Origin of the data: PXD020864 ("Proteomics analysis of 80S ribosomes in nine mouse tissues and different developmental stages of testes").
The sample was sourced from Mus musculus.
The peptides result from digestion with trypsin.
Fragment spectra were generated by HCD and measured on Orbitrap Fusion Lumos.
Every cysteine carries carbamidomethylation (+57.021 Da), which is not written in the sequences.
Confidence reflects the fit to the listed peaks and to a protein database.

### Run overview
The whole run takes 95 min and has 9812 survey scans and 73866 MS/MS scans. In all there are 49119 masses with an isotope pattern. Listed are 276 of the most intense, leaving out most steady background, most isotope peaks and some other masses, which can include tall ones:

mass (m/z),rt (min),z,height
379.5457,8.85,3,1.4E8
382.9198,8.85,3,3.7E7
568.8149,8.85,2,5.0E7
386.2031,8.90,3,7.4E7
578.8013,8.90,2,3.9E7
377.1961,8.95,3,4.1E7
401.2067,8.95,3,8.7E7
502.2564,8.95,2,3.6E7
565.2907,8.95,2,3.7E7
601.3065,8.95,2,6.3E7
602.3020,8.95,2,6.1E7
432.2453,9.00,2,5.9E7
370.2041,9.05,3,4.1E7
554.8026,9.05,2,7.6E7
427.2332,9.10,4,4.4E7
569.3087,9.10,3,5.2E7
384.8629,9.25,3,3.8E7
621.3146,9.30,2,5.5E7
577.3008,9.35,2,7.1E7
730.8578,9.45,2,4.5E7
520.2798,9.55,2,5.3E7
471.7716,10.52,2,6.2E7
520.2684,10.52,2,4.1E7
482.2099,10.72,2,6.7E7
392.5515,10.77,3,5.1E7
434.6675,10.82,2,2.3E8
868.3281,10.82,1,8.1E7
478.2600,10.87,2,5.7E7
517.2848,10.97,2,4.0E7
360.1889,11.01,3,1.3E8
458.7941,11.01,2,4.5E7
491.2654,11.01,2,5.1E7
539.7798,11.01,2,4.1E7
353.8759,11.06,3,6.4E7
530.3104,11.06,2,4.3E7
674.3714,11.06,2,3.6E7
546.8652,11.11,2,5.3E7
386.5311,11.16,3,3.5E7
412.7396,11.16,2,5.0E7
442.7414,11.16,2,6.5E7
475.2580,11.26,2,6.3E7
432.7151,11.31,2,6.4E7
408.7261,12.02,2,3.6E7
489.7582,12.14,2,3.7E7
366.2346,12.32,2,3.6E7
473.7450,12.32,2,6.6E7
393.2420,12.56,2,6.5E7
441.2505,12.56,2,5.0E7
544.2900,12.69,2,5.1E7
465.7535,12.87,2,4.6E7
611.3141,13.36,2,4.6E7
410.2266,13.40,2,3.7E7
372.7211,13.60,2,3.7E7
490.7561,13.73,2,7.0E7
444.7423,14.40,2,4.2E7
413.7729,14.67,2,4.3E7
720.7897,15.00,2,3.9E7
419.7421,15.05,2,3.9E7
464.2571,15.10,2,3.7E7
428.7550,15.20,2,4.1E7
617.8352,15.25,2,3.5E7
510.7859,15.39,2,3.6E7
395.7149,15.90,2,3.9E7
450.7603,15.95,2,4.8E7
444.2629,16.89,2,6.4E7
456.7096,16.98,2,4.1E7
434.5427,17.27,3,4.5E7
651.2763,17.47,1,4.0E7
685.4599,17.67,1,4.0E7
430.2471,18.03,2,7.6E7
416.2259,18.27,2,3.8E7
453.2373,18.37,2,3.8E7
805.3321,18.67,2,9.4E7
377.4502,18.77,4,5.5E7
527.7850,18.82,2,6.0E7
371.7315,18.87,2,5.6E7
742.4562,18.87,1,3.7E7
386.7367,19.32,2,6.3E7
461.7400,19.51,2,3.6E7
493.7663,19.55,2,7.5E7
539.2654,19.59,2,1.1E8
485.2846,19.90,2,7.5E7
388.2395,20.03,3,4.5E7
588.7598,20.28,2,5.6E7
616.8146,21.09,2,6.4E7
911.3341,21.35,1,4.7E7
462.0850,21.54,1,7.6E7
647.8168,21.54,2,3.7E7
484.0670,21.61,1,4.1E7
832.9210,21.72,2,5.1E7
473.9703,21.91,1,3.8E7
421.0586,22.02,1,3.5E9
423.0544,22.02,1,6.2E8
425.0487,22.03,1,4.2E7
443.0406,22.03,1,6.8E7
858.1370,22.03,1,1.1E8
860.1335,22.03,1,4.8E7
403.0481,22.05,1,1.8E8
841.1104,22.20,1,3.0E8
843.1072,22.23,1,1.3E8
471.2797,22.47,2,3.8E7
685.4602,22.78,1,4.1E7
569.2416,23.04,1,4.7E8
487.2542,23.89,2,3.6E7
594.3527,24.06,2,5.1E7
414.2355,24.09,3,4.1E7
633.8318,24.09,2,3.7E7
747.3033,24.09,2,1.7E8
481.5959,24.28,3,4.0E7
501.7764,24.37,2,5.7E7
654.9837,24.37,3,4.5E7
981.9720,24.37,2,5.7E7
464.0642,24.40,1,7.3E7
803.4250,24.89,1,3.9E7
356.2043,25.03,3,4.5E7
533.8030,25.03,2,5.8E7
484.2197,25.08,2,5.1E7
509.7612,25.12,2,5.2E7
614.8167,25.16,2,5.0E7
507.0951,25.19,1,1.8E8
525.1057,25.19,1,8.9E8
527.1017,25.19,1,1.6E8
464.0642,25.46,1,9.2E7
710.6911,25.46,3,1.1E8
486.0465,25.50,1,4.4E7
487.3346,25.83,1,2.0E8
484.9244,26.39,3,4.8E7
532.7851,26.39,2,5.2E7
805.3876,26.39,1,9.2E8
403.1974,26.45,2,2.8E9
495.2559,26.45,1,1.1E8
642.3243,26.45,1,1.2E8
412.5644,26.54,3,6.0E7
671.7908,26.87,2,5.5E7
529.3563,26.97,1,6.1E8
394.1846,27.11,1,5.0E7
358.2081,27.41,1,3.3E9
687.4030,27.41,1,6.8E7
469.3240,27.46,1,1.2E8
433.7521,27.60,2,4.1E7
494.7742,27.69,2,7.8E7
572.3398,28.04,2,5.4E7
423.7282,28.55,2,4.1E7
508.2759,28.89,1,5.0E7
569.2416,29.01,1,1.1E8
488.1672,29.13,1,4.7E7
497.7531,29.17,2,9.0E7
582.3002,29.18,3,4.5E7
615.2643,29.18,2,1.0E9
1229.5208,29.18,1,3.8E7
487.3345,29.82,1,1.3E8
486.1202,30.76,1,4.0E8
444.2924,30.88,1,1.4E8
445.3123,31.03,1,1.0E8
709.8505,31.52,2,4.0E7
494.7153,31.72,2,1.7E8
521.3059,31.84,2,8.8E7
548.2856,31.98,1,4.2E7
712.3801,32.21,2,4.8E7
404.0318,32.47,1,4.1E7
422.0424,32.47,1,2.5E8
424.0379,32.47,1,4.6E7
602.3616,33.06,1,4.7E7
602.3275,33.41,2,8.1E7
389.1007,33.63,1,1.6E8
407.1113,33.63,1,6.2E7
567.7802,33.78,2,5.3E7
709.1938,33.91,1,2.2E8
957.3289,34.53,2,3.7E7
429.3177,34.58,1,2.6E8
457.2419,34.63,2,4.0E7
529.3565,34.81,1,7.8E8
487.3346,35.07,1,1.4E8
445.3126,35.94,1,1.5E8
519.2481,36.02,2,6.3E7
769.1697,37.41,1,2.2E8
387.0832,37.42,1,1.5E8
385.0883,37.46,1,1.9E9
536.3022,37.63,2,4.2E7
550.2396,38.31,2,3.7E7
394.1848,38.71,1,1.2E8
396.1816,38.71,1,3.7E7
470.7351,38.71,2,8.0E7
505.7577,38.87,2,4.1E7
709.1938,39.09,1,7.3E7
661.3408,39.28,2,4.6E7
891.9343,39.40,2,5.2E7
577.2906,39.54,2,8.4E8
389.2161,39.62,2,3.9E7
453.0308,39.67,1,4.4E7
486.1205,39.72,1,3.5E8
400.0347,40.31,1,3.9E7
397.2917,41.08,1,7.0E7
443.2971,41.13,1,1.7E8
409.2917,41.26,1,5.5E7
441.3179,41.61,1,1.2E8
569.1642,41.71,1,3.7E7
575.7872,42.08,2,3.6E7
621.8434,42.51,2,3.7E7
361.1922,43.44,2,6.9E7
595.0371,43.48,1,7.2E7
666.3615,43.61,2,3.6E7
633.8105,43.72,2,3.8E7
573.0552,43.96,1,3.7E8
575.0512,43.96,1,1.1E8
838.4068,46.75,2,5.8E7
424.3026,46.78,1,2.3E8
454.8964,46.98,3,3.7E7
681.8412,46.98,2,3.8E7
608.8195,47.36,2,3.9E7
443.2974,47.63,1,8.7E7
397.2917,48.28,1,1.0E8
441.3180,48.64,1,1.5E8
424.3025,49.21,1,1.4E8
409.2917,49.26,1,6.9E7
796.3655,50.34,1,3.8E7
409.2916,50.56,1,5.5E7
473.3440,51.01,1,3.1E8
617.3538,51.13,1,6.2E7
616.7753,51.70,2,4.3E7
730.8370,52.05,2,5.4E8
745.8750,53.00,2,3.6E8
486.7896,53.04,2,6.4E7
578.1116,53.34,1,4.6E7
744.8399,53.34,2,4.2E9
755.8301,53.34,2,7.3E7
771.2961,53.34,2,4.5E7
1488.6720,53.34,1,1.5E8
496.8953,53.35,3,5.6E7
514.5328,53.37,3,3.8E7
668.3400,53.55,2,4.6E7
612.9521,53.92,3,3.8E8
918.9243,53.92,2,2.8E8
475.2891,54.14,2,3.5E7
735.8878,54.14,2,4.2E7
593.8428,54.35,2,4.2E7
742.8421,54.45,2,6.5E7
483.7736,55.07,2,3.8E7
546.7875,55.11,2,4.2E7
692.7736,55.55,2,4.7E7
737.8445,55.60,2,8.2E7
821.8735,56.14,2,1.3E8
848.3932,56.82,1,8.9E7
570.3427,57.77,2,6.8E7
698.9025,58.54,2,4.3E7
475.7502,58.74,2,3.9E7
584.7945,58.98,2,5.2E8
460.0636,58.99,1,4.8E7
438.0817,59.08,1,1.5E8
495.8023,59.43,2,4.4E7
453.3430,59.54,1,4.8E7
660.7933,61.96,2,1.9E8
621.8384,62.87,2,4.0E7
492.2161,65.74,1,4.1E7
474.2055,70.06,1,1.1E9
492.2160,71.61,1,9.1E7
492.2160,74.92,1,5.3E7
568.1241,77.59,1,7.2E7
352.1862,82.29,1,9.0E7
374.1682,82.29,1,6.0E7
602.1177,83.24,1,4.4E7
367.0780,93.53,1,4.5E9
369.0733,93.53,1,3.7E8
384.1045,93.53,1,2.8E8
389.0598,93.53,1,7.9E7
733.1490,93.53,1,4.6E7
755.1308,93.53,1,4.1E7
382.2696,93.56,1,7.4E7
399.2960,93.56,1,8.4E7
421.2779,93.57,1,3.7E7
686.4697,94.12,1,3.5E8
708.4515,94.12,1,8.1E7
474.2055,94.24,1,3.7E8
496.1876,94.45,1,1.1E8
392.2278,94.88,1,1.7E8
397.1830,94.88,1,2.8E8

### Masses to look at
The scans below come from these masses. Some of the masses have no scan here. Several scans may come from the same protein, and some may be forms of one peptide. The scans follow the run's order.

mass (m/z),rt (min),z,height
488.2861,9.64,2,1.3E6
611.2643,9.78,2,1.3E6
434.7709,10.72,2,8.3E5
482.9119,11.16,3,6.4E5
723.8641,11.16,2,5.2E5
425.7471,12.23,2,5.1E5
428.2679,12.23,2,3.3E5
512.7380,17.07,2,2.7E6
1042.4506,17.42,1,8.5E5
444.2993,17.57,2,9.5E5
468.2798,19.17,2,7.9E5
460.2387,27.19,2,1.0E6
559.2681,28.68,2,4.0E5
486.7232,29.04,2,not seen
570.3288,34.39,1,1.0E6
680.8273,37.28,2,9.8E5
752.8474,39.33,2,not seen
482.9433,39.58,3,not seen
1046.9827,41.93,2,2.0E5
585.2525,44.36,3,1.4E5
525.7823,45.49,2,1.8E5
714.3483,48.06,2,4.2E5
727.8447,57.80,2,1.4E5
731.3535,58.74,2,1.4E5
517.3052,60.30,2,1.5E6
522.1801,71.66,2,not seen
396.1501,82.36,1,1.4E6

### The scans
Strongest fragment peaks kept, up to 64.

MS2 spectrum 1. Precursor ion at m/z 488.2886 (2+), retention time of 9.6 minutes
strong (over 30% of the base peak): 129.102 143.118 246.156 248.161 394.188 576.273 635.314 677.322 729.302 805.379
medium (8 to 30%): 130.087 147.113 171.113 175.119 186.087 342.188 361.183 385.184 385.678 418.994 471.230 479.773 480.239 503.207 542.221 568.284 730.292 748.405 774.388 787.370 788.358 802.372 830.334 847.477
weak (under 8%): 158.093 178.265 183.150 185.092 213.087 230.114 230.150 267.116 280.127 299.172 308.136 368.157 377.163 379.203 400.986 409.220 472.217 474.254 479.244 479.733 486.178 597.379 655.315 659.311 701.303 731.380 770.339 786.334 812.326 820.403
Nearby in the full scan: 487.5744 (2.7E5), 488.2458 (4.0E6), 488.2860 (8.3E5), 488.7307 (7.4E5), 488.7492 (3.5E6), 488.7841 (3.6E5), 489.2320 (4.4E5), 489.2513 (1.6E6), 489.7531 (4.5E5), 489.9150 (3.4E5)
Peptide candidates:
  KVQQLMTK [0.90]
Protein: Eukaryotic translation initiation factor 4 gamma 3 (Eif4g3, Q80XI3)
What each peak is: 248.161 y2+, 129.102 y1-H2O+, 147.113 y1+, 748.405 y6+, 847.477 y7+, 479.773 p-NH3++, 130.087 y1-NH3+, 731.380 y6-NH3+, 230.150 y2-H2O+, 379.203 y3+, 597.379 b5+
Likely co-fragmented peptide: GQRPESFR (2+, m/z 488.75): 175.119 y1+, 186.087 b2+, 342.188 b3+, 409.220 y3+, 568.284 b5+, 635.314 y5+, 655.315 b6+

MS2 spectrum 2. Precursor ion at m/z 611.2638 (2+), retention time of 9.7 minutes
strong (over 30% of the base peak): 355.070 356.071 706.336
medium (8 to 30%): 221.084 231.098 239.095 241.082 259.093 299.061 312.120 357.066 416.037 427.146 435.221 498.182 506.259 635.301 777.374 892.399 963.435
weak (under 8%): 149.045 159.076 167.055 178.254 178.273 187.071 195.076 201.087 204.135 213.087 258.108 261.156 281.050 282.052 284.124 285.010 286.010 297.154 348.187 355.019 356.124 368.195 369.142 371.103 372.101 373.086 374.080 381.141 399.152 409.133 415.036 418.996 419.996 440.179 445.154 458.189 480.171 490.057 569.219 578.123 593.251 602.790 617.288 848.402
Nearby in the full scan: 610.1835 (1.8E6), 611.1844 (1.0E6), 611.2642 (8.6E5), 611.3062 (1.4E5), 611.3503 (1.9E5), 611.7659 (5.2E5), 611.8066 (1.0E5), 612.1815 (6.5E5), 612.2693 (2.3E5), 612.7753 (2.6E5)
Peptide candidates:
  EEADAAEASSGGK [0.99]
Protein: Expressed sequence AU015836 (AU015836, B1ASY6)
What each peak is: 706.336 y8+, 635.301 y7+, 963.435 y11+, 427.146 b4-H2O+, 506.259 y6+, 777.374 y9+, 892.399 y10+, 231.098 a2+, 241.082 b2-H2O+, 259.093 b2+, 435.221 y5+, 498.182 b5-H2O+, 312.120 b3-H2O+, 348.187 y4+, 261.156 y3+, 187.071 int. AD, 258.108 int. ADA, 569.219 b6-H2O+, 617.288 y7-H2O+, 445.154 b4+, 159.076 int. AS, 201.087 int. EA, 204.135 y2+

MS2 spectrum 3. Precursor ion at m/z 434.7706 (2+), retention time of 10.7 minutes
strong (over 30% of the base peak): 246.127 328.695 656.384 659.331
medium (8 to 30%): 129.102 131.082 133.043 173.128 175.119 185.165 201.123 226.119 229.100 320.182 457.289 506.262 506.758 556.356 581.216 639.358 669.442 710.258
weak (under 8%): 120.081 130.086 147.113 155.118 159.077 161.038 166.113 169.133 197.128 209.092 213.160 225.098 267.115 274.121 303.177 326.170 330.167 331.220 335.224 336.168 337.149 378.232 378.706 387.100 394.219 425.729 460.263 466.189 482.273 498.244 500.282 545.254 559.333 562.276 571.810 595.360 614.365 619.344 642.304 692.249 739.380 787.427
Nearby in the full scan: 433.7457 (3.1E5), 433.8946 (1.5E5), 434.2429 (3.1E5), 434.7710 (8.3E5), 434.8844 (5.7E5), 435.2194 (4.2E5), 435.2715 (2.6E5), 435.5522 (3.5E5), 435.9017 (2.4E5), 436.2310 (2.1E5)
Peptide candidates:
  LVPVERR [0.99]
Protein: Caveolae-associated protein 1 (Cavin1, O54724)
What each peak is: 328.695 y5++, 656.384 y5+, 185.165 a2+, 175.119 y1+, 320.182 y5-NH3++, 639.358 y5-NH3+, 213.160 b2+, 331.220 y2+, 378.232 y6++, 482.273 int. PVER, 326.170 int. PVE, 559.333 y4+, 460.263 y3+

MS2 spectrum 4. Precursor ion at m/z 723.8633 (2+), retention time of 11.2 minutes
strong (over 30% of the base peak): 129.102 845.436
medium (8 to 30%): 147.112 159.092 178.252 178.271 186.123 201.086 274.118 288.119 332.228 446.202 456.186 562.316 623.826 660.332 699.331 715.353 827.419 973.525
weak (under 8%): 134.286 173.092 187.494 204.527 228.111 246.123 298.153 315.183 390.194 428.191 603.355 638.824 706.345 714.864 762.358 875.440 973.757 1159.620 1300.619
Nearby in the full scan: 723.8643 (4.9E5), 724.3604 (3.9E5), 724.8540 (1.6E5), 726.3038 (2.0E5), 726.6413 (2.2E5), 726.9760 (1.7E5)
Peptide candidates:
  AESWKPADTEGKK [0.99]
Protein: Eukaryotic translation initiation factor 4 gamma 3 (Eif4g3, Q80XI3)
What each peak is: 845.436 y8+, 129.102 y1-H2O+, 159.092 Imm-W, 715.353 p-NH3++, 201.086 b2+, 623.826 y11++, 973.525 y9+, 456.186 b4-H2O+, 186.123 int. GK, 562.316 y5+, 827.419 y8-H2O+, 332.228 y3+, 288.119 b3+, 274.118 int. SW, 660.332 y6-NH3+, 147.112 y1+, 714.864 p-H2O++, 246.123 int. SW-CO, 315.183 int. WK, 173.092 a2+, 1300.619 b12+, 1159.620 y10+

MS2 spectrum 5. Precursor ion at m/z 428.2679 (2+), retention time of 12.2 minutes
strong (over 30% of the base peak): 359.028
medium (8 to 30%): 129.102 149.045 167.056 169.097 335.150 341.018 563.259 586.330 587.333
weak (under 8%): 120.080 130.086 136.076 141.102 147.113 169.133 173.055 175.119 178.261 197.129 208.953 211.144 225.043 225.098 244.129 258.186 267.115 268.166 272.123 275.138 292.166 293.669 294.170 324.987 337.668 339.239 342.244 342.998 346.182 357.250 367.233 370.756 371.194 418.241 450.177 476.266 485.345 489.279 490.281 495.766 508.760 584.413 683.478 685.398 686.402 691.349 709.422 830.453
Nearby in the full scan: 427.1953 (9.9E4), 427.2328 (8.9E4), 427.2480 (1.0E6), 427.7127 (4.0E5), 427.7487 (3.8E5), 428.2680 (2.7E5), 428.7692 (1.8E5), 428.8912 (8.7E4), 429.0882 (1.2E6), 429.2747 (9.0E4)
Peptide candidates:
  DGVVKPLK [0.90]
Protein: Fatty acid synthase (Fasn, P19096)
What each peak is: 129.102 y1-H2O+, 584.413 y5+, 357.250 y3+, 147.113 y1+, 272.123 b3+, 485.345 y4+, 370.756 y7++, 339.239 y3-H2O+, 173.055 b2+, 130.086 y1-NH3+, 244.129 a3+, 342.244 y6++, 371.194 b4+, 683.478 y6+, 709.422 b7+

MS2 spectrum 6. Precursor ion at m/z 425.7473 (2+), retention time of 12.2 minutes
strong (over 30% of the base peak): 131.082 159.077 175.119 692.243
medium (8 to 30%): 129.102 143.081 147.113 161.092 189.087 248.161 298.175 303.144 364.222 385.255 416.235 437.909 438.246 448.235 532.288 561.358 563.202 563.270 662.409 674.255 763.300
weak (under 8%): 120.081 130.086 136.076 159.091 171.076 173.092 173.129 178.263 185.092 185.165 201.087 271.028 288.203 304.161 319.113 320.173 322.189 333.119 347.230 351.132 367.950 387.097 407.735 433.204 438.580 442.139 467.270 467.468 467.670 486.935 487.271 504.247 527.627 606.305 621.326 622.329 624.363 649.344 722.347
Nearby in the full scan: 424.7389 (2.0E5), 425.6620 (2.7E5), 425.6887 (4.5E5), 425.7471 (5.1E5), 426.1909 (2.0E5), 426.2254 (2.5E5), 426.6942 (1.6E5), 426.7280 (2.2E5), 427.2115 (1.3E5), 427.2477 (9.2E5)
Peptide candidates:
  STTTLVTK [0.90]
Protein: Spermatogenesis-associated protein 33 (Spata33, Q8C624)
What each peak is: 662.409 y6+, 129.102 y1-H2O+, 161.092 a2+, 248.161 y2+, 147.113 y1+, 561.358 y5+, 189.087 b2+, 130.086 y1-NH3+, 347.230 y3+, 171.076 b2-H2O+

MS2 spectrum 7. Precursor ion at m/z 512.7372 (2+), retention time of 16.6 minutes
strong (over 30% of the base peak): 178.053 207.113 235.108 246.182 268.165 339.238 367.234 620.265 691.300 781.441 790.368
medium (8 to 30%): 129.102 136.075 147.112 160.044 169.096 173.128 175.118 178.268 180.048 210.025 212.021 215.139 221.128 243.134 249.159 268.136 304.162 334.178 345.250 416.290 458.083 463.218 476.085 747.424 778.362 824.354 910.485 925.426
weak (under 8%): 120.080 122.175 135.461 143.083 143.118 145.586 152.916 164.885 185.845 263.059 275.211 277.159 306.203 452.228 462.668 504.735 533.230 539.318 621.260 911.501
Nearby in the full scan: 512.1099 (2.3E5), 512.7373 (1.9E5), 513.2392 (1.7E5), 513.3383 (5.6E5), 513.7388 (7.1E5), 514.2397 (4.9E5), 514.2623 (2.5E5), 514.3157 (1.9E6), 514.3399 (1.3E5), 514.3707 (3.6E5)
Peptide candidates:
  SFVASNDER [0.99]
Protein: Plexin-B2 (Plxnb2, B2RXS4)
What each peak is: 207.113 a2+, 691.300 y6+, 790.368 y7+, 235.108 b2+, 620.265 y5+, 304.162 y2+, 175.118 y1+, 334.178 b3+, 120.080 Imm-F, 533.230 y4+

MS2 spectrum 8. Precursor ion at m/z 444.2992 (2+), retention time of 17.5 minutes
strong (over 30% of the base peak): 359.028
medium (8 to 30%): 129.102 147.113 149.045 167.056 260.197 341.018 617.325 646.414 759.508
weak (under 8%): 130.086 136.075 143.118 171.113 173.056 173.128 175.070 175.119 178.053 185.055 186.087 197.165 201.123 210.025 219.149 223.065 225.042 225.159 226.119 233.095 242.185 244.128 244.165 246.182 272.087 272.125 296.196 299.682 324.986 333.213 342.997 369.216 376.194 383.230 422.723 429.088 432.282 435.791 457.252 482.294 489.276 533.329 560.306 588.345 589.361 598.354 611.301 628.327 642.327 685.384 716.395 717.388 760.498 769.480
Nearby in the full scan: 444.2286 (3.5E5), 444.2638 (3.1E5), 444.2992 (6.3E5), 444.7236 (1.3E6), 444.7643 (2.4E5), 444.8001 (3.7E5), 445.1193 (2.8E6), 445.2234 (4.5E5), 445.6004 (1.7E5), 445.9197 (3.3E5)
Peptide candidates:
  KIITVSVK [0.99]
Protein: Eukaryotic translation initiation factor 4 gamma 3 (Eif4g3, Q80XI3)
What each peak is: 129.102 y1-H2O+, 646.414 y6+, 147.113 y1+, 533.329 y5+, 435.791 p-NH3++, 333.213 y3+, 130.086 y1-NH3+, 242.185 b2+, 246.182 y2+, 432.282 y4+, 225.159 b2-NH3+
Likely co-fragmented peptide: DGVGDGQLK (2+, m/z 444.72): 173.056 b2+, 260.197 y2+, 272.125 b3+, 560.306 y5+, 617.325 y6+, 716.395 y7+

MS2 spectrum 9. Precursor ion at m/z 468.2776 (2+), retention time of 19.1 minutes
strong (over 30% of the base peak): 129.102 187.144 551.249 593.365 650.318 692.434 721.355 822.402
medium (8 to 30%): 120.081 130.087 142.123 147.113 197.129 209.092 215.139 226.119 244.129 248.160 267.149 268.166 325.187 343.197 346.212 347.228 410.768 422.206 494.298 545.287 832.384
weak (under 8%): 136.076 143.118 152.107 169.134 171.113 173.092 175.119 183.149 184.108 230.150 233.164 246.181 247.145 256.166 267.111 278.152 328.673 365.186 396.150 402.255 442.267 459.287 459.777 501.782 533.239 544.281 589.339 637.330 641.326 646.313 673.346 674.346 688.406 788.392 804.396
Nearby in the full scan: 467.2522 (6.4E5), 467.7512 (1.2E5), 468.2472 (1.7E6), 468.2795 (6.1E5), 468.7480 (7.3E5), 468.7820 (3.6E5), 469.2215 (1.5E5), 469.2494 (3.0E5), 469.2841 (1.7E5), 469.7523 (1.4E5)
Peptide candidates:
  DKVVFVTK [0.90]
Protein: Expressed sequence AU015836 (AU015836, B1ASY6)
What each peak is: 129.102 y1-H2O+, 692.434 y6+, 593.365 y5+, 226.119 b2-H2O+, 248.160 y2+, 147.113 y1+, 120.081 Imm-F, 494.298 y4+, 244.129 b2+, 343.197 b3+, 346.212 int. VVF, 347.228 y3+, 410.768 y7++, 325.187 b3-H2O+, 130.087 y1-NH3+, 402.255 y7-NH3++, 589.339 b5+, 688.406 b6+, 230.150 y2-H2O+, 442.267 b4+
Likely co-fragmented peptide: LTAVEGSMK (2+, m/z 468.25): 215.139 b2+, 278.152 y2+, 365.186 y3+, 422.206 y4+, 551.249 y5+, 650.318 y6+, 721.355 y7+, 822.402 y8+

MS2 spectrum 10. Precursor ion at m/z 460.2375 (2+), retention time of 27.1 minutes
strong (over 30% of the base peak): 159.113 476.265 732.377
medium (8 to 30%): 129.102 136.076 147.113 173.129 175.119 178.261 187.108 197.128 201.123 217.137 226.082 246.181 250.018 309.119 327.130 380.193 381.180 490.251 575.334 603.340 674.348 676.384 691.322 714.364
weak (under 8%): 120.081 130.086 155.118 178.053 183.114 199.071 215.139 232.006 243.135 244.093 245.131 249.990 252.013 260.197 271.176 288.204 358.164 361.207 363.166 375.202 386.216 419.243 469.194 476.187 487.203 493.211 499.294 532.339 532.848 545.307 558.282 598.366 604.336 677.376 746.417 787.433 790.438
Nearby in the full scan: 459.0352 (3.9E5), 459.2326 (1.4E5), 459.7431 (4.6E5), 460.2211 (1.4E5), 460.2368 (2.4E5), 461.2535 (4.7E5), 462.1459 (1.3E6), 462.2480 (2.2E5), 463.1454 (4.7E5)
Peptide candidates:
  ENTVGMLR [0.99]
Protein: Eukaryotic translation initiation factor 4 gamma 3 (Eif4g3, Q80XI3)
What each peak is: 476.265 y4+, 575.334 y5+, 676.384 y6+, 175.119 y1+, 327.130 b3-H2O+, 226.082 b2-H2O+, 244.093 b2+, 271.176 y2-NH3+, 288.204 y2+, 419.243 y3+, 790.438 y7+

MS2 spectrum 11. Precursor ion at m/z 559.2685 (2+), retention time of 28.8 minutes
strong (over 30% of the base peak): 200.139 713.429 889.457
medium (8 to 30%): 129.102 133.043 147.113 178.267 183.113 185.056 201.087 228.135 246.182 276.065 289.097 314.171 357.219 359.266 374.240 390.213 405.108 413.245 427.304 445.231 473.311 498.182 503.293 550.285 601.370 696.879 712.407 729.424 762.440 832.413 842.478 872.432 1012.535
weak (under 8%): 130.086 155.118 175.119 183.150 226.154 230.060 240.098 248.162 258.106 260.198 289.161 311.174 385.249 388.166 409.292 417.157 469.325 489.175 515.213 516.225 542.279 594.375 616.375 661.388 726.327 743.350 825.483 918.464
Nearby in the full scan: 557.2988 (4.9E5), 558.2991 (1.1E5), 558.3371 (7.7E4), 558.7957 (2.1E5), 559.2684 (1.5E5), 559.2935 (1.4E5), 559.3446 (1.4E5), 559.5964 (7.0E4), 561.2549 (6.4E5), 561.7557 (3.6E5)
Peptide candidates:
  CDEPILTNR [0.99]
Protein: Phosphatidylethanolamine-binding protein 2 (Pbp2, Q8VIN1)
What each peak is: 713.429 y6+, 276.065 b2+, 503.293 y4+, 405.108 b3+, 133.043 a1+, 390.213 y3+, 842.478 y7+, 357.219 y6++, 175.119 y1+, 616.375 y5+, 289.161 y2+
Likely co-fragmented peptide: NICQQVNIK (2+, m/z 558.79): 147.113 y1+, 228.135 b2+, 260.198 y2+, 374.240 y3+, 388.166 b3+, 473.311 y4+, 516.225 b4+, 601.370 y5+, 729.424 y6+, 743.350 b6+, 889.457 y7+

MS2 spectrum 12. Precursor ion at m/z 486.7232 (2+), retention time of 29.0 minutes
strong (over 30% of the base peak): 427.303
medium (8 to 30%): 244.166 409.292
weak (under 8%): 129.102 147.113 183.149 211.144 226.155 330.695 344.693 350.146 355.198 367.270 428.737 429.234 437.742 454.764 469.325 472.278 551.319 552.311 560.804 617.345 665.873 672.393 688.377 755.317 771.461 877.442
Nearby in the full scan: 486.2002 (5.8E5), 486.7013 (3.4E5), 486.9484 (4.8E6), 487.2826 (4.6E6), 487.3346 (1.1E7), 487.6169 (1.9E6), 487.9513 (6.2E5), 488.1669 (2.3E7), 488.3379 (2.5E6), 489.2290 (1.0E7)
Peptide candidates:
  FSYAEAER [0.60]
Protein: Long-chain fatty acid transport protein 3 (Slc27a3, O88561), if the peptide is right
What each peak is: nothing assigned
Likely co-fragmented peptide: KPLPDHVSIVEPK (3+, m/z 486.95): 147.113 y1+, 226.155 b2+, 244.166 y2+, 472.278 y4+, 551.319 b5+, 672.393 y6+, 688.377 b6+, 771.461 y7+

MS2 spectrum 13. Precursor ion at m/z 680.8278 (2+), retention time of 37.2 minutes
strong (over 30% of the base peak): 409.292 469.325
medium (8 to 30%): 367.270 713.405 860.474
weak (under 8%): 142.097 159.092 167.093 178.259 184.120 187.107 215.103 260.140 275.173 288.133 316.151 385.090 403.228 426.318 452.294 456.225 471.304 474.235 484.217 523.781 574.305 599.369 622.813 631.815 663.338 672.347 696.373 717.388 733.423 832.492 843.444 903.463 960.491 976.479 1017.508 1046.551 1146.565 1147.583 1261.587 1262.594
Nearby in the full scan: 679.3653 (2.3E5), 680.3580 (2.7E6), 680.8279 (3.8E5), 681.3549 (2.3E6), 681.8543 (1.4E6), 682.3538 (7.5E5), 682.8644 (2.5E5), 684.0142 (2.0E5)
Peptide candidates:
  VDEGGWNTVQGAK [0.90]
Protein: Eukaryotic translation initiation factor 4 gamma 3 (Eif4g3, Q80XI3)
What each peak is: 215.103 b2+, 159.092 Imm-W, 717.388 y7+, 1017.508 y10+, 316.151 a3+, 903.463 y8+, 960.491 y9+, 275.173 y3+, 1146.565 y11+, 403.228 y4+, 187.107 a2+, 1261.587 y12+

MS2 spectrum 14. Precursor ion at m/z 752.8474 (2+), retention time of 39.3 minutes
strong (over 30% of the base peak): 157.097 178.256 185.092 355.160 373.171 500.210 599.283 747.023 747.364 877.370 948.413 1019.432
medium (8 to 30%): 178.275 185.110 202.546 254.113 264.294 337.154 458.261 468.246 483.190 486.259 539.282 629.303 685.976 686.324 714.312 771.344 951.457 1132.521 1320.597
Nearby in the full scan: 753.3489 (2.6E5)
Peptide candidates:
  SPSTIAAYDVHNTE [0.99]
Protein: Spermatogenesis-associated protein 33 (Spata33, Q8C624)
What each peak is: 1019.432 y9+, 355.160 b4-H2O+, 500.210 y4+, 877.370 y7+, 948.413 y8+, 157.097 a2+, 599.283 y5+, 373.171 b4+, 185.092 b2+, 458.261 a5+, 714.312 y6+, 468.246 b5-H2O+, 1132.521 y10+, 1320.597 y12+, 539.282 b6-H2O+, 486.259 b5+, 254.113 b3-H2O+, 483.190 y4-NH3+

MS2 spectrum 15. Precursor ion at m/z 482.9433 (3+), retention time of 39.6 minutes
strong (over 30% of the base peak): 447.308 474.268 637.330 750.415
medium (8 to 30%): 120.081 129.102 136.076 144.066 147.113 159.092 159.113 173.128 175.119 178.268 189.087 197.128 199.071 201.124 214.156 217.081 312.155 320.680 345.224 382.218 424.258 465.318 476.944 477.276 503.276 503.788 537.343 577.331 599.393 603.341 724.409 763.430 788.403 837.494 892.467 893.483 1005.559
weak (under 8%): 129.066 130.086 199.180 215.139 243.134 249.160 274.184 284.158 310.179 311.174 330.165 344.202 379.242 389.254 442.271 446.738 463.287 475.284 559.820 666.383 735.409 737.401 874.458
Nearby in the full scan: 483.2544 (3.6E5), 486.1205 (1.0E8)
Peptide candidates:
  QISILESVNTSKK [0.99]
Protein: E3 UFM1-protein ligase 1 (Ufl1, Q8CCJ3)
What each peak is: 763.430 y7+, 892.467 y8+, 312.155 b3-NH3+, 577.331 y5+, 503.276 y9++, 129.102 y1-H2O+, 147.113 y1+, 603.341 y11++, 477.276 p-H2O+++ iso1, 537.343 b5-H2O+, 424.258 b4-H2O+, 214.156 a2+, 1005.559 y9+, 476.944 p-H2O+++, 382.218 y7++, 446.738 y8++, 130.086 y1-NH3+, 559.820 y10++, 330.165 int. LES, 463.287 y4+, 311.174 b3-H2O+, 442.271 b4+, 666.383 b6-H2O+, 874.458 y8-H2O+

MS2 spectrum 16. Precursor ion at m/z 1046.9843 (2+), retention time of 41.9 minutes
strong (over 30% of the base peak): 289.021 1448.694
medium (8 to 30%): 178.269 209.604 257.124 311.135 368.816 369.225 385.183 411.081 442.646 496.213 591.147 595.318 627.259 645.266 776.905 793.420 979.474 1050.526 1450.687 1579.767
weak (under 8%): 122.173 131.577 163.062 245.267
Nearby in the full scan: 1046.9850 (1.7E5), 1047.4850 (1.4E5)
Peptide candidates:
  EQAGQMPETAAGEPTPEPPR [0.90]
Protein: Eukaryotic translation initiation factor 4 gamma 3 (Eif4g3, Q80XI3)
What each peak is: 1448.694 y14+, 793.420 y7+, 369.225 y3+, 1050.526 y10+, 257.124 int. QAG, 595.318 y5+, 979.474 y9+, 311.135 b3-H2O+, 1579.767 y15+, 496.213 b5-H2O+, 645.266 b6+, 385.183 int. QAGQ, 627.259 b6-H2O+

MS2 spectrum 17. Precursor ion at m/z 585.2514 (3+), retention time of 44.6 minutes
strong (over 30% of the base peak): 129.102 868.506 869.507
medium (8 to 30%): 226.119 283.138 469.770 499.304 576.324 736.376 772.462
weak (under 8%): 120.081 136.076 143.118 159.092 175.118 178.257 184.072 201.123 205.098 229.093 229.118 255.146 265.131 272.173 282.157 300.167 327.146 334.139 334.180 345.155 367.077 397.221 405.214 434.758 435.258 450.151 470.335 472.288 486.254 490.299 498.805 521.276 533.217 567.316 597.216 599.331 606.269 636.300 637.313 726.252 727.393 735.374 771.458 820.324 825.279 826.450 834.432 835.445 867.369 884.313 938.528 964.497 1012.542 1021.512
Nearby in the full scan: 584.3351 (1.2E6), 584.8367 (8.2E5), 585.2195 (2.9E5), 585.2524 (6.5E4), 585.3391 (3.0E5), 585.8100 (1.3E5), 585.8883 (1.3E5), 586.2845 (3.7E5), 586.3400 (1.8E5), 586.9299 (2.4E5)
Peptide candidates: unidentified

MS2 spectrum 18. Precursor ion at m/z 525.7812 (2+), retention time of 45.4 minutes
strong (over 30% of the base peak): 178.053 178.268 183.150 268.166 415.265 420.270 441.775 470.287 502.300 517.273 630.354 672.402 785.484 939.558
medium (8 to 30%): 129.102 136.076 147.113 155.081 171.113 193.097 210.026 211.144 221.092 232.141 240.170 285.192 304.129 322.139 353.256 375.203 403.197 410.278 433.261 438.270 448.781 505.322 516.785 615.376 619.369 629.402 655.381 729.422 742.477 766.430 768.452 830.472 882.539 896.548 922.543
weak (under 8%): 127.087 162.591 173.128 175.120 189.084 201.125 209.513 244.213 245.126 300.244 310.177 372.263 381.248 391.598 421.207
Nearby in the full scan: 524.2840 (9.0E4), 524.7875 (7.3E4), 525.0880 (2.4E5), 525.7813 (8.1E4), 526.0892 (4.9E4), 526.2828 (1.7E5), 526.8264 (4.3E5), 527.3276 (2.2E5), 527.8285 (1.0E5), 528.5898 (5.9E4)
Peptide candidates:
  GYTVLGVEGR [0.99]
Protein: Fatty acid synthase (Fasn, P19096)
What each peak is: 517.273 y5+, 630.354 y6+, 193.097 a2+, 304.129 b3-H2O+, 729.422 y7+, 322.139 b3+, 403.197 b4-H2O+, 830.472 y8+, 221.092 b2+, 232.141 y2+, 136.076 Imm-Y, 175.120 y1+, 421.207 b4+

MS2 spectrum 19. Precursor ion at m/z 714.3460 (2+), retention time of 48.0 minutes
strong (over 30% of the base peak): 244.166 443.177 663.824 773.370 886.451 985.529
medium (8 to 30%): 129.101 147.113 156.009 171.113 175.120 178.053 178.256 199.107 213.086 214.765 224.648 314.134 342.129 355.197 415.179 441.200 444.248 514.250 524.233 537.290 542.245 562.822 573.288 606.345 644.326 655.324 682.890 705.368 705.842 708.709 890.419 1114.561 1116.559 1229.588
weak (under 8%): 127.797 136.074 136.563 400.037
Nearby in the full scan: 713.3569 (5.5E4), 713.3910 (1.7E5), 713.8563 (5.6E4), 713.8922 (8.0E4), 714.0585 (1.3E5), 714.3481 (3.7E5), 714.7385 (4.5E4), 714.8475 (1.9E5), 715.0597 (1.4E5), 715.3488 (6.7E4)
Peptide candidates:
  TPDEVLEAEAEPK [0.99]
Protein: Eukaryotic translation initiation factor 4 gamma 3 (Eif4g3, Q80XI3)
What each peak is: 886.451 y8+, 244.166 y2+, 443.177 b4+, 773.370 y7+, 663.824 y12++, 213.086 int. PD, 1229.588 y11+, 342.129 int. PDE, 1114.561 y10+, 542.245 b5+, 171.113 a2+, 314.134 b3+, 644.326 y6+, 355.197 y3-H2O+, 444.248 y4+, 514.250 a5+, 573.288 y5+, 705.842 p-NH3++, 199.107 b2+, 441.200 int. PDEV, 655.324 b6+, 415.179 a4+, 147.113 y1+, 524.233 b5-H2O+, 129.101 y1-H2O+

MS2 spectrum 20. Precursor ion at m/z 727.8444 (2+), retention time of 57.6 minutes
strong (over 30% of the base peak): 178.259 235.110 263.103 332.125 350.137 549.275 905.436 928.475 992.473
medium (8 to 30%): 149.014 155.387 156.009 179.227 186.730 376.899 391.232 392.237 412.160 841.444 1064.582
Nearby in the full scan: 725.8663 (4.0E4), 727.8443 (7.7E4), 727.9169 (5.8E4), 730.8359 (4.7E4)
Peptide candidates:
  DFSISGGELGPTM(ox)K [0.90]
Protein: Long-chain-fatty-acid--CoA ligase ACSBG1 (Acsbg1, Q99PU5)
What each peak is: 992.473 y10+, 332.125 b3-H2O+, 235.110 a2+, 549.275 y5+, 263.103 b2+, 928.475 y10-CH4SO+, 905.436 y9+, 350.137 b3+, 841.444 y9-CH4SO+

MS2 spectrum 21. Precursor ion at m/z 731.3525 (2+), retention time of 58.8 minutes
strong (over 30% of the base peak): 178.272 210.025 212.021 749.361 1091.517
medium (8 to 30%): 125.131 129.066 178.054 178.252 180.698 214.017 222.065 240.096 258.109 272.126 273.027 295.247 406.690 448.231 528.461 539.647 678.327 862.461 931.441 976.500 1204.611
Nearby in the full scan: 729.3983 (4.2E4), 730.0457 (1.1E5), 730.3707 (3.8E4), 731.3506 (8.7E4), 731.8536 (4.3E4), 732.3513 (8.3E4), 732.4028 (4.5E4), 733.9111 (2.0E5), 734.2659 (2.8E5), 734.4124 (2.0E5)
Peptide candidates:
  EQIDNLATELCR [0.99]
Protein: SNARE-associated protein Snapin (Snapin, Q9Z266)
What each peak is: 749.361 y6+, 1091.517 y9+, 976.500 y8+, 1204.611 y10+, 678.327 y5+, 240.096 b2-H2O+, 258.109 b2+, 448.231 y3+, 862.461 y7+

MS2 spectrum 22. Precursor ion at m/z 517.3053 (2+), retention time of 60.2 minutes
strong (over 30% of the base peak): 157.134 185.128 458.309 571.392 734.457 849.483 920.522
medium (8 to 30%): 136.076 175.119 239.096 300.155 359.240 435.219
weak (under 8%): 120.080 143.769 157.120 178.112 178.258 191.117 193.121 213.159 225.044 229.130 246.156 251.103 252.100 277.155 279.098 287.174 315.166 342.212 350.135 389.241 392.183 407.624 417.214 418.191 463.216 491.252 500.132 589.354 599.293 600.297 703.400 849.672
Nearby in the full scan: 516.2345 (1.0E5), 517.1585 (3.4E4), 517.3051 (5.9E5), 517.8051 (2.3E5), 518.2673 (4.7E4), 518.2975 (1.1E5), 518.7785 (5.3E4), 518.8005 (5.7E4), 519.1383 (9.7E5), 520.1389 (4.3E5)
Peptide candidates:
  LADYLVLAR [0.99]
Protein: Long-chain-fatty-acid--CoA ligase ACSBG1 (Acsbg1, Q99PU5)
What each peak is: 849.483 y7+, 157.134 a2+, 920.522 y8+, 458.309 y4+, 571.392 y5+, 185.128 b2+, 734.457 y6+, 300.155 b3+, 359.240 y3+, 136.076 Imm-Y, 175.119 y1+, 246.156 y2+, 251.103 int. DY-CO, 463.216 b4+, 279.098 int. DY, 350.135 int. ADY, 392.183 int. DYL, 277.155 int. YL, 342.212 y3-NH3+, 491.252 int. DYLV, 213.159 int. LV, 229.130 y2-NH3+

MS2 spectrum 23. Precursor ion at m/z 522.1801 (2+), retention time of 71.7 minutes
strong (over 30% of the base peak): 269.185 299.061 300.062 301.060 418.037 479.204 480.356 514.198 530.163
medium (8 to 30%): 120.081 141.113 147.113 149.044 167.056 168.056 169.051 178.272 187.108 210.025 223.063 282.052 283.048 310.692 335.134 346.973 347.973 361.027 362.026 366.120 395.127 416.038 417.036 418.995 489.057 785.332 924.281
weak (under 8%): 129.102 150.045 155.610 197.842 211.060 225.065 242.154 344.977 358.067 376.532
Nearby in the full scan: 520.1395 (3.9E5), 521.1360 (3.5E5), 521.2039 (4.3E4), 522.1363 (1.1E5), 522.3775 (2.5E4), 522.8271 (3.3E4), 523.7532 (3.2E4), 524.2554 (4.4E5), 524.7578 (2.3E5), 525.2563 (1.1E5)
Peptide candidates: unassigned

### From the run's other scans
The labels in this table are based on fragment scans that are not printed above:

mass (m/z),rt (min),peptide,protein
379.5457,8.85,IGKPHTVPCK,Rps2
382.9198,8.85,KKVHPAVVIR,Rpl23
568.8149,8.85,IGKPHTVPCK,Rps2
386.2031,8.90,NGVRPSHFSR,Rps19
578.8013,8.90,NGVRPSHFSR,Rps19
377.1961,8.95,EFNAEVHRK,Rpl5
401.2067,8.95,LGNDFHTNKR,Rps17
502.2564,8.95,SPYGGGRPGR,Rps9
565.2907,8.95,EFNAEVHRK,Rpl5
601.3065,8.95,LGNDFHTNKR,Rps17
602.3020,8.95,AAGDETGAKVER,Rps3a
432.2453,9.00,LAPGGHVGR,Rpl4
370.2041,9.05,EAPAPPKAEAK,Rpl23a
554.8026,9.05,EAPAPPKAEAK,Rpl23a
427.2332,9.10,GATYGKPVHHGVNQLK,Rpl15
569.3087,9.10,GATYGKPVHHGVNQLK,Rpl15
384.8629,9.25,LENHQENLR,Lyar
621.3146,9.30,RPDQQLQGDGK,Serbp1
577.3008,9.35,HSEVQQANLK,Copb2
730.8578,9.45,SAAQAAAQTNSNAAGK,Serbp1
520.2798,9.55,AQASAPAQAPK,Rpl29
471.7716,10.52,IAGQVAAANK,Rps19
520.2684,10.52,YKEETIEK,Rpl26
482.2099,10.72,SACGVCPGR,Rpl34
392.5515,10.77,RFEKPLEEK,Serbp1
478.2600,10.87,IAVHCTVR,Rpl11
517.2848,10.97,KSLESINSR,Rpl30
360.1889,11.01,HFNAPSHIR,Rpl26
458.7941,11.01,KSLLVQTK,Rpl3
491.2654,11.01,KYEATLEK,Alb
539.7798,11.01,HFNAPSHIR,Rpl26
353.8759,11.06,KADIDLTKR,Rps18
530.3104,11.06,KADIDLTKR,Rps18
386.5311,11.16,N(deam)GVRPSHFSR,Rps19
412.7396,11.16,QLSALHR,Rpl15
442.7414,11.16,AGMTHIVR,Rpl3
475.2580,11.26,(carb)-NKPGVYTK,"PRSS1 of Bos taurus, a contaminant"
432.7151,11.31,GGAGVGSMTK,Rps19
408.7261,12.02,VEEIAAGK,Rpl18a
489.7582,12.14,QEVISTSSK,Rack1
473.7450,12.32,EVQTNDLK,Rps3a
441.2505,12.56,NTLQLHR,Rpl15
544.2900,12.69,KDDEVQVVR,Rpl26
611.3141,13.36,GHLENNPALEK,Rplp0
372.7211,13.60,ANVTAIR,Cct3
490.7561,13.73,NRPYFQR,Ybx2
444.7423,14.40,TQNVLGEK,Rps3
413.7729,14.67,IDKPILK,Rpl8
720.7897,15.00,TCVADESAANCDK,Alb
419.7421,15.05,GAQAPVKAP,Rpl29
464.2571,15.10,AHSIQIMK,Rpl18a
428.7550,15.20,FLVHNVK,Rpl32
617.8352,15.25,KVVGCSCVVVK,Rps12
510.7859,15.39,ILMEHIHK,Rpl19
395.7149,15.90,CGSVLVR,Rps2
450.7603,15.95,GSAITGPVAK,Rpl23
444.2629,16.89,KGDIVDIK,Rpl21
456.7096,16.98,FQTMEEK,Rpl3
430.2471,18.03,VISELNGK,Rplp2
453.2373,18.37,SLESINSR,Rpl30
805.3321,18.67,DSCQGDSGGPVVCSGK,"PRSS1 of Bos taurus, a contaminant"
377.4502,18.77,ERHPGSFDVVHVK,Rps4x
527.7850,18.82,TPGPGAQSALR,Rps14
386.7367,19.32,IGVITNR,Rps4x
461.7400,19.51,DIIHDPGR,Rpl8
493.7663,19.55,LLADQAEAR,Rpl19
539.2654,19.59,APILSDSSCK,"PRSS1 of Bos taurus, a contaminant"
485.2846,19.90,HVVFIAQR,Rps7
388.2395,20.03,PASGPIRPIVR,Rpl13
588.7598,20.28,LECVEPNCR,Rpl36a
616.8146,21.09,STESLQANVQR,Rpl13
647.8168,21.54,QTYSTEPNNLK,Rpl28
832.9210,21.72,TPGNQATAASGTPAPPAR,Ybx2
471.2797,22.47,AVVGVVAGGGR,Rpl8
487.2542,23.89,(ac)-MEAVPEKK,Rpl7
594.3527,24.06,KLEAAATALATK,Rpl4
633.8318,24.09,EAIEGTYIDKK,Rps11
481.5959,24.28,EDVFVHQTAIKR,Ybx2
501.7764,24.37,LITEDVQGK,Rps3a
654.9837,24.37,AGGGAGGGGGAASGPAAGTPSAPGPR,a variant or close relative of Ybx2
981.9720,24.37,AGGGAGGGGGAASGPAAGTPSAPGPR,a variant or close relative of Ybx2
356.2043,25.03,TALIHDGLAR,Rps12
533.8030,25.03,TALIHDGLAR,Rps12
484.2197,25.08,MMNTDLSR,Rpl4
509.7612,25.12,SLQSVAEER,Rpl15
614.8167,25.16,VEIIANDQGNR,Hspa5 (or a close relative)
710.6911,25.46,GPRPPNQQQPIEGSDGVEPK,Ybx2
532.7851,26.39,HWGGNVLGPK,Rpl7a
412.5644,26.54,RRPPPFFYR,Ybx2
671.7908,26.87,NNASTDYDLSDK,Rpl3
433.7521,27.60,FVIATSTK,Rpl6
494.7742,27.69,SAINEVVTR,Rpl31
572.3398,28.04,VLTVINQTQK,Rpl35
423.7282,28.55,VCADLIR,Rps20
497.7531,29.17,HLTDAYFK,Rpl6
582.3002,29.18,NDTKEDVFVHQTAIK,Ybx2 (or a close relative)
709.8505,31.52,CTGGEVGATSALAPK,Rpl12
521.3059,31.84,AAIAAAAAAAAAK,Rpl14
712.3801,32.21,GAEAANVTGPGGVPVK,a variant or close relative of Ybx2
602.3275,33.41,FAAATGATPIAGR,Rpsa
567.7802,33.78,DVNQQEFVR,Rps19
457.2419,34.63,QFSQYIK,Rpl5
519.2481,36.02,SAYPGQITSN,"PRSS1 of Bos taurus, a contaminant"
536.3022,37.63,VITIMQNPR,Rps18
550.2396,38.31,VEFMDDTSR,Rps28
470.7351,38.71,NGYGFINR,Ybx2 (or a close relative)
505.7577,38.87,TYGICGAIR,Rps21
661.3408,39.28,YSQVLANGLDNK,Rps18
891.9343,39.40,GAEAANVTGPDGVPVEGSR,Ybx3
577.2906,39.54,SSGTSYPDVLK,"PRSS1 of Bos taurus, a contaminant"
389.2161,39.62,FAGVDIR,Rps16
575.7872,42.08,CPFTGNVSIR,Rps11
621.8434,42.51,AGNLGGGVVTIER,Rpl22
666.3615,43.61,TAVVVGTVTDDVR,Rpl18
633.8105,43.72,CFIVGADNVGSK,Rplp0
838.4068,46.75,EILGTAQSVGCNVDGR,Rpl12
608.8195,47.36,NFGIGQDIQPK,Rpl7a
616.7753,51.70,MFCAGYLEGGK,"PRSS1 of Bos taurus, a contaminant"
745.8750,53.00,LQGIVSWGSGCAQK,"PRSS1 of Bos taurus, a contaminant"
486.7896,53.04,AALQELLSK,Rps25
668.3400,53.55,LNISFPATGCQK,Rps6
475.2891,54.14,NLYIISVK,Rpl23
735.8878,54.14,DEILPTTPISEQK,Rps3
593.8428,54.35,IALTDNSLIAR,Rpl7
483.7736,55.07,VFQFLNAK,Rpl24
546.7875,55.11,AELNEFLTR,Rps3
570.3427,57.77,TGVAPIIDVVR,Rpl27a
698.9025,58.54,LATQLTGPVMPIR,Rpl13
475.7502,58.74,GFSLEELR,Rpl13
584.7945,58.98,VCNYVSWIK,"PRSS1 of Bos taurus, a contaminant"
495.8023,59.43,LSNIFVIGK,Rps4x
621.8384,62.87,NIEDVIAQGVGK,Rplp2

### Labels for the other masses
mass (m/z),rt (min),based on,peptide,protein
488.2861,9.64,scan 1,KVQQLMTK,Eif4g3
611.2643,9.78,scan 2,EEADAAEASSGGK,Expressed sequence AU015836 (B1ASY6)
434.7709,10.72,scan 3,LVPVERR,Cavin1
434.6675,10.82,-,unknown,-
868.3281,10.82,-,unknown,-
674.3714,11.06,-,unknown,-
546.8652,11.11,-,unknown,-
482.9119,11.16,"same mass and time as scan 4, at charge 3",AESWKPADTEGKK,Eif4g3
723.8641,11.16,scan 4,AESWKPADTEGKK,Eif4g3
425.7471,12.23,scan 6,STTTLVTK,Spata33
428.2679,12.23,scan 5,DGVVKPLK,Fasn
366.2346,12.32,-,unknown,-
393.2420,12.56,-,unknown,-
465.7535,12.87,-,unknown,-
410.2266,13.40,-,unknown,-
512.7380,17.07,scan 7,SFVASNDER,Plxnb2
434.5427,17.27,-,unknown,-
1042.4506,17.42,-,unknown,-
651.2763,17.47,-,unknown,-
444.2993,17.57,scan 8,KIITVSVK,Eif4g3
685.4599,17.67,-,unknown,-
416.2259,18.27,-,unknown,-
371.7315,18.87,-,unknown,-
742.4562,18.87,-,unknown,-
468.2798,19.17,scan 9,DKVVFVTK,Expressed sequence AU015836 (B1ASY6)
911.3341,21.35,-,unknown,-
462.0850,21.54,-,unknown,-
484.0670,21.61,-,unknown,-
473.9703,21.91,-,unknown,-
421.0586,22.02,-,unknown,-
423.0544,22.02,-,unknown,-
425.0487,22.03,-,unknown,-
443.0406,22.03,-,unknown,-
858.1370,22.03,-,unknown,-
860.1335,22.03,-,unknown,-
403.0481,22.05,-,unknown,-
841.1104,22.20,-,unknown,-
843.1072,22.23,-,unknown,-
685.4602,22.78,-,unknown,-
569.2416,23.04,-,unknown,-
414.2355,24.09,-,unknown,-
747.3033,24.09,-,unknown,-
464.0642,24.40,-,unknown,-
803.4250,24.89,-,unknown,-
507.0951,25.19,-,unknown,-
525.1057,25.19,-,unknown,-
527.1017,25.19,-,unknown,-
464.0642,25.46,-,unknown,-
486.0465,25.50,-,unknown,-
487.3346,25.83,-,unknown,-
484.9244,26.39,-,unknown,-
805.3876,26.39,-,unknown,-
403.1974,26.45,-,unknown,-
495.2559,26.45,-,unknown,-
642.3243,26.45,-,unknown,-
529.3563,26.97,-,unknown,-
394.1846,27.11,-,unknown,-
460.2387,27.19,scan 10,ENTVGMLR,Eif4g3
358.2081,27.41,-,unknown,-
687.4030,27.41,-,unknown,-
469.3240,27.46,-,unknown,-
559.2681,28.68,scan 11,CDEPILTNR,Pbp2
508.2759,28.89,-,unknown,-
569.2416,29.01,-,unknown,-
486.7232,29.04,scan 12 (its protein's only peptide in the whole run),FSYAEAER (uncertain),"Slc27a3, if the peptide is right (rests on one peptide)"
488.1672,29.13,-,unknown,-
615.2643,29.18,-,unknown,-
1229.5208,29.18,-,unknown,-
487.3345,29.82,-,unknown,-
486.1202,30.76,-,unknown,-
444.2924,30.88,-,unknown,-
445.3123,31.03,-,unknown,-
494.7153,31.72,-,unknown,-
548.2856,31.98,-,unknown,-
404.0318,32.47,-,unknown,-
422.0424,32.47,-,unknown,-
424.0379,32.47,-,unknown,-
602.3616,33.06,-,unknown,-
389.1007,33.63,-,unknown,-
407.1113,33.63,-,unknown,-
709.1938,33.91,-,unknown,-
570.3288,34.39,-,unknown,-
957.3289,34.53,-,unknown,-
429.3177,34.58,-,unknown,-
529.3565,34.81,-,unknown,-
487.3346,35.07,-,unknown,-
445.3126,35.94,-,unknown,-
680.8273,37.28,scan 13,VDEGGWNTVQGAK,Eif4g3
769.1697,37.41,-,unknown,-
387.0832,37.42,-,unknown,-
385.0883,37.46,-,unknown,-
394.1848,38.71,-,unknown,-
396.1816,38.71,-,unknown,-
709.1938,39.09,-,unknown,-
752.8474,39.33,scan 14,SPSTIAAYDVHNTE,Spata33
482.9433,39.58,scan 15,QISILESVNTSKK,Ufl1
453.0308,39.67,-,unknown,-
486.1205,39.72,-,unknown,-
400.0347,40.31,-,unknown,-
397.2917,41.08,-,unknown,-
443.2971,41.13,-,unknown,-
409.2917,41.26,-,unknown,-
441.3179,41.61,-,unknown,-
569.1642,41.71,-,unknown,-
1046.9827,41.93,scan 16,EQAGQMPETAAGEPTPEPPR,Eif4g3
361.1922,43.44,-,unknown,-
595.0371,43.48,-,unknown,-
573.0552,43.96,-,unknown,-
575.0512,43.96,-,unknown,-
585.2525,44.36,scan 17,unknown,-
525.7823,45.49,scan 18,GYTVLGVEGR,Fasn
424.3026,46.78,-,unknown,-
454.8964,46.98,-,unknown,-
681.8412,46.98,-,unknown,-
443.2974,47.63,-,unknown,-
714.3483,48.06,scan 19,TPDEVLEAEAEPK,Eif4g3
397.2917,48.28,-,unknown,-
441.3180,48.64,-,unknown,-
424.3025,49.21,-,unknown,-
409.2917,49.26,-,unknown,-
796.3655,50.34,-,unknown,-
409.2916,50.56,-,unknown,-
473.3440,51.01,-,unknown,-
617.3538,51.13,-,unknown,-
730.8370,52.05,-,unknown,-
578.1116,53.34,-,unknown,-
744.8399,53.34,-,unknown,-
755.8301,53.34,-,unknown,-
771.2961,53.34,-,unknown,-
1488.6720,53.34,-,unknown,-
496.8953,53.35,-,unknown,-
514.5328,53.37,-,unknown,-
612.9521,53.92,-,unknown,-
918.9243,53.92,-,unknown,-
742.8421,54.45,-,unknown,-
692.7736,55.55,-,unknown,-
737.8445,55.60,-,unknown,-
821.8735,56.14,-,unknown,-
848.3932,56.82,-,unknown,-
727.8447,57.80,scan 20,DFSISGGELGPTM(ox)K,Acsbg1
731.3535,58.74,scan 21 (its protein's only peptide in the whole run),EQIDNLATELCR,Snapin (rests on one peptide)
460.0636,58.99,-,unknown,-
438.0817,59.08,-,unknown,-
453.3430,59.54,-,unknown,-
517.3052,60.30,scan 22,LADYLVLAR,Acsbg1
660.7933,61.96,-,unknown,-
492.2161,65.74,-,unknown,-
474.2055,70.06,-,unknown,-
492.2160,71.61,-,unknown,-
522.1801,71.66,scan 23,unknown,-
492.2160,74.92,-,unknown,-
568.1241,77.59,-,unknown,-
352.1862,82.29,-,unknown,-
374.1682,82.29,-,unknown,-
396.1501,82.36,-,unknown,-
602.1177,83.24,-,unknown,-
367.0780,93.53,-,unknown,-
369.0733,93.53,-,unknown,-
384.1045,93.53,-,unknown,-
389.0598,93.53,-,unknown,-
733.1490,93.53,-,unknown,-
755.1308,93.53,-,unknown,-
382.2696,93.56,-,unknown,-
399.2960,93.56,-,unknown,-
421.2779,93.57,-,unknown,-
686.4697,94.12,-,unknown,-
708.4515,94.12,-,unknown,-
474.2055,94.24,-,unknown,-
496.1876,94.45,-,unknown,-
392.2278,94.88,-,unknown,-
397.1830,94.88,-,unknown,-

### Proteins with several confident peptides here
- Scans 1, 4, 8, 10, 13, 16 and 19: 7 peptides of Eukaryotic translation initiation factor 4 gamma 3 (Eif4g3, Q80XI3). These scans cover residues 245-264, 367-374, 513-525, 605-617, 709-716, 1008-1015 and 1025-1037 of its 1579 residues.
- Scans 2 and 9: 2 peptides of Expressed sequence AU015836 (AU015836, B1ASY6). These scans cover residues 10-17 and 267-279 of its 285 residues.
- Scans 5 and 18: 2 peptides of Fatty acid synthase (Fasn, P19096). These scans cover residues 469-478 and 1813-1820 of its 2504 residues.
- Scans 6 and 14: 2 peptides of Spermatogenesis-associated protein 33 (Spata33, Q8C624). These scans cover residues 17-24 and 119-132 of its 132 residues.
- Scans 20 and 22: 2 peptides of Long-chain-fatty-acid--CoA ligase ACSBG1 (Acsbg1, Q99PU5). These scans cover residues 424-432 and 685-698 of its 721 residues.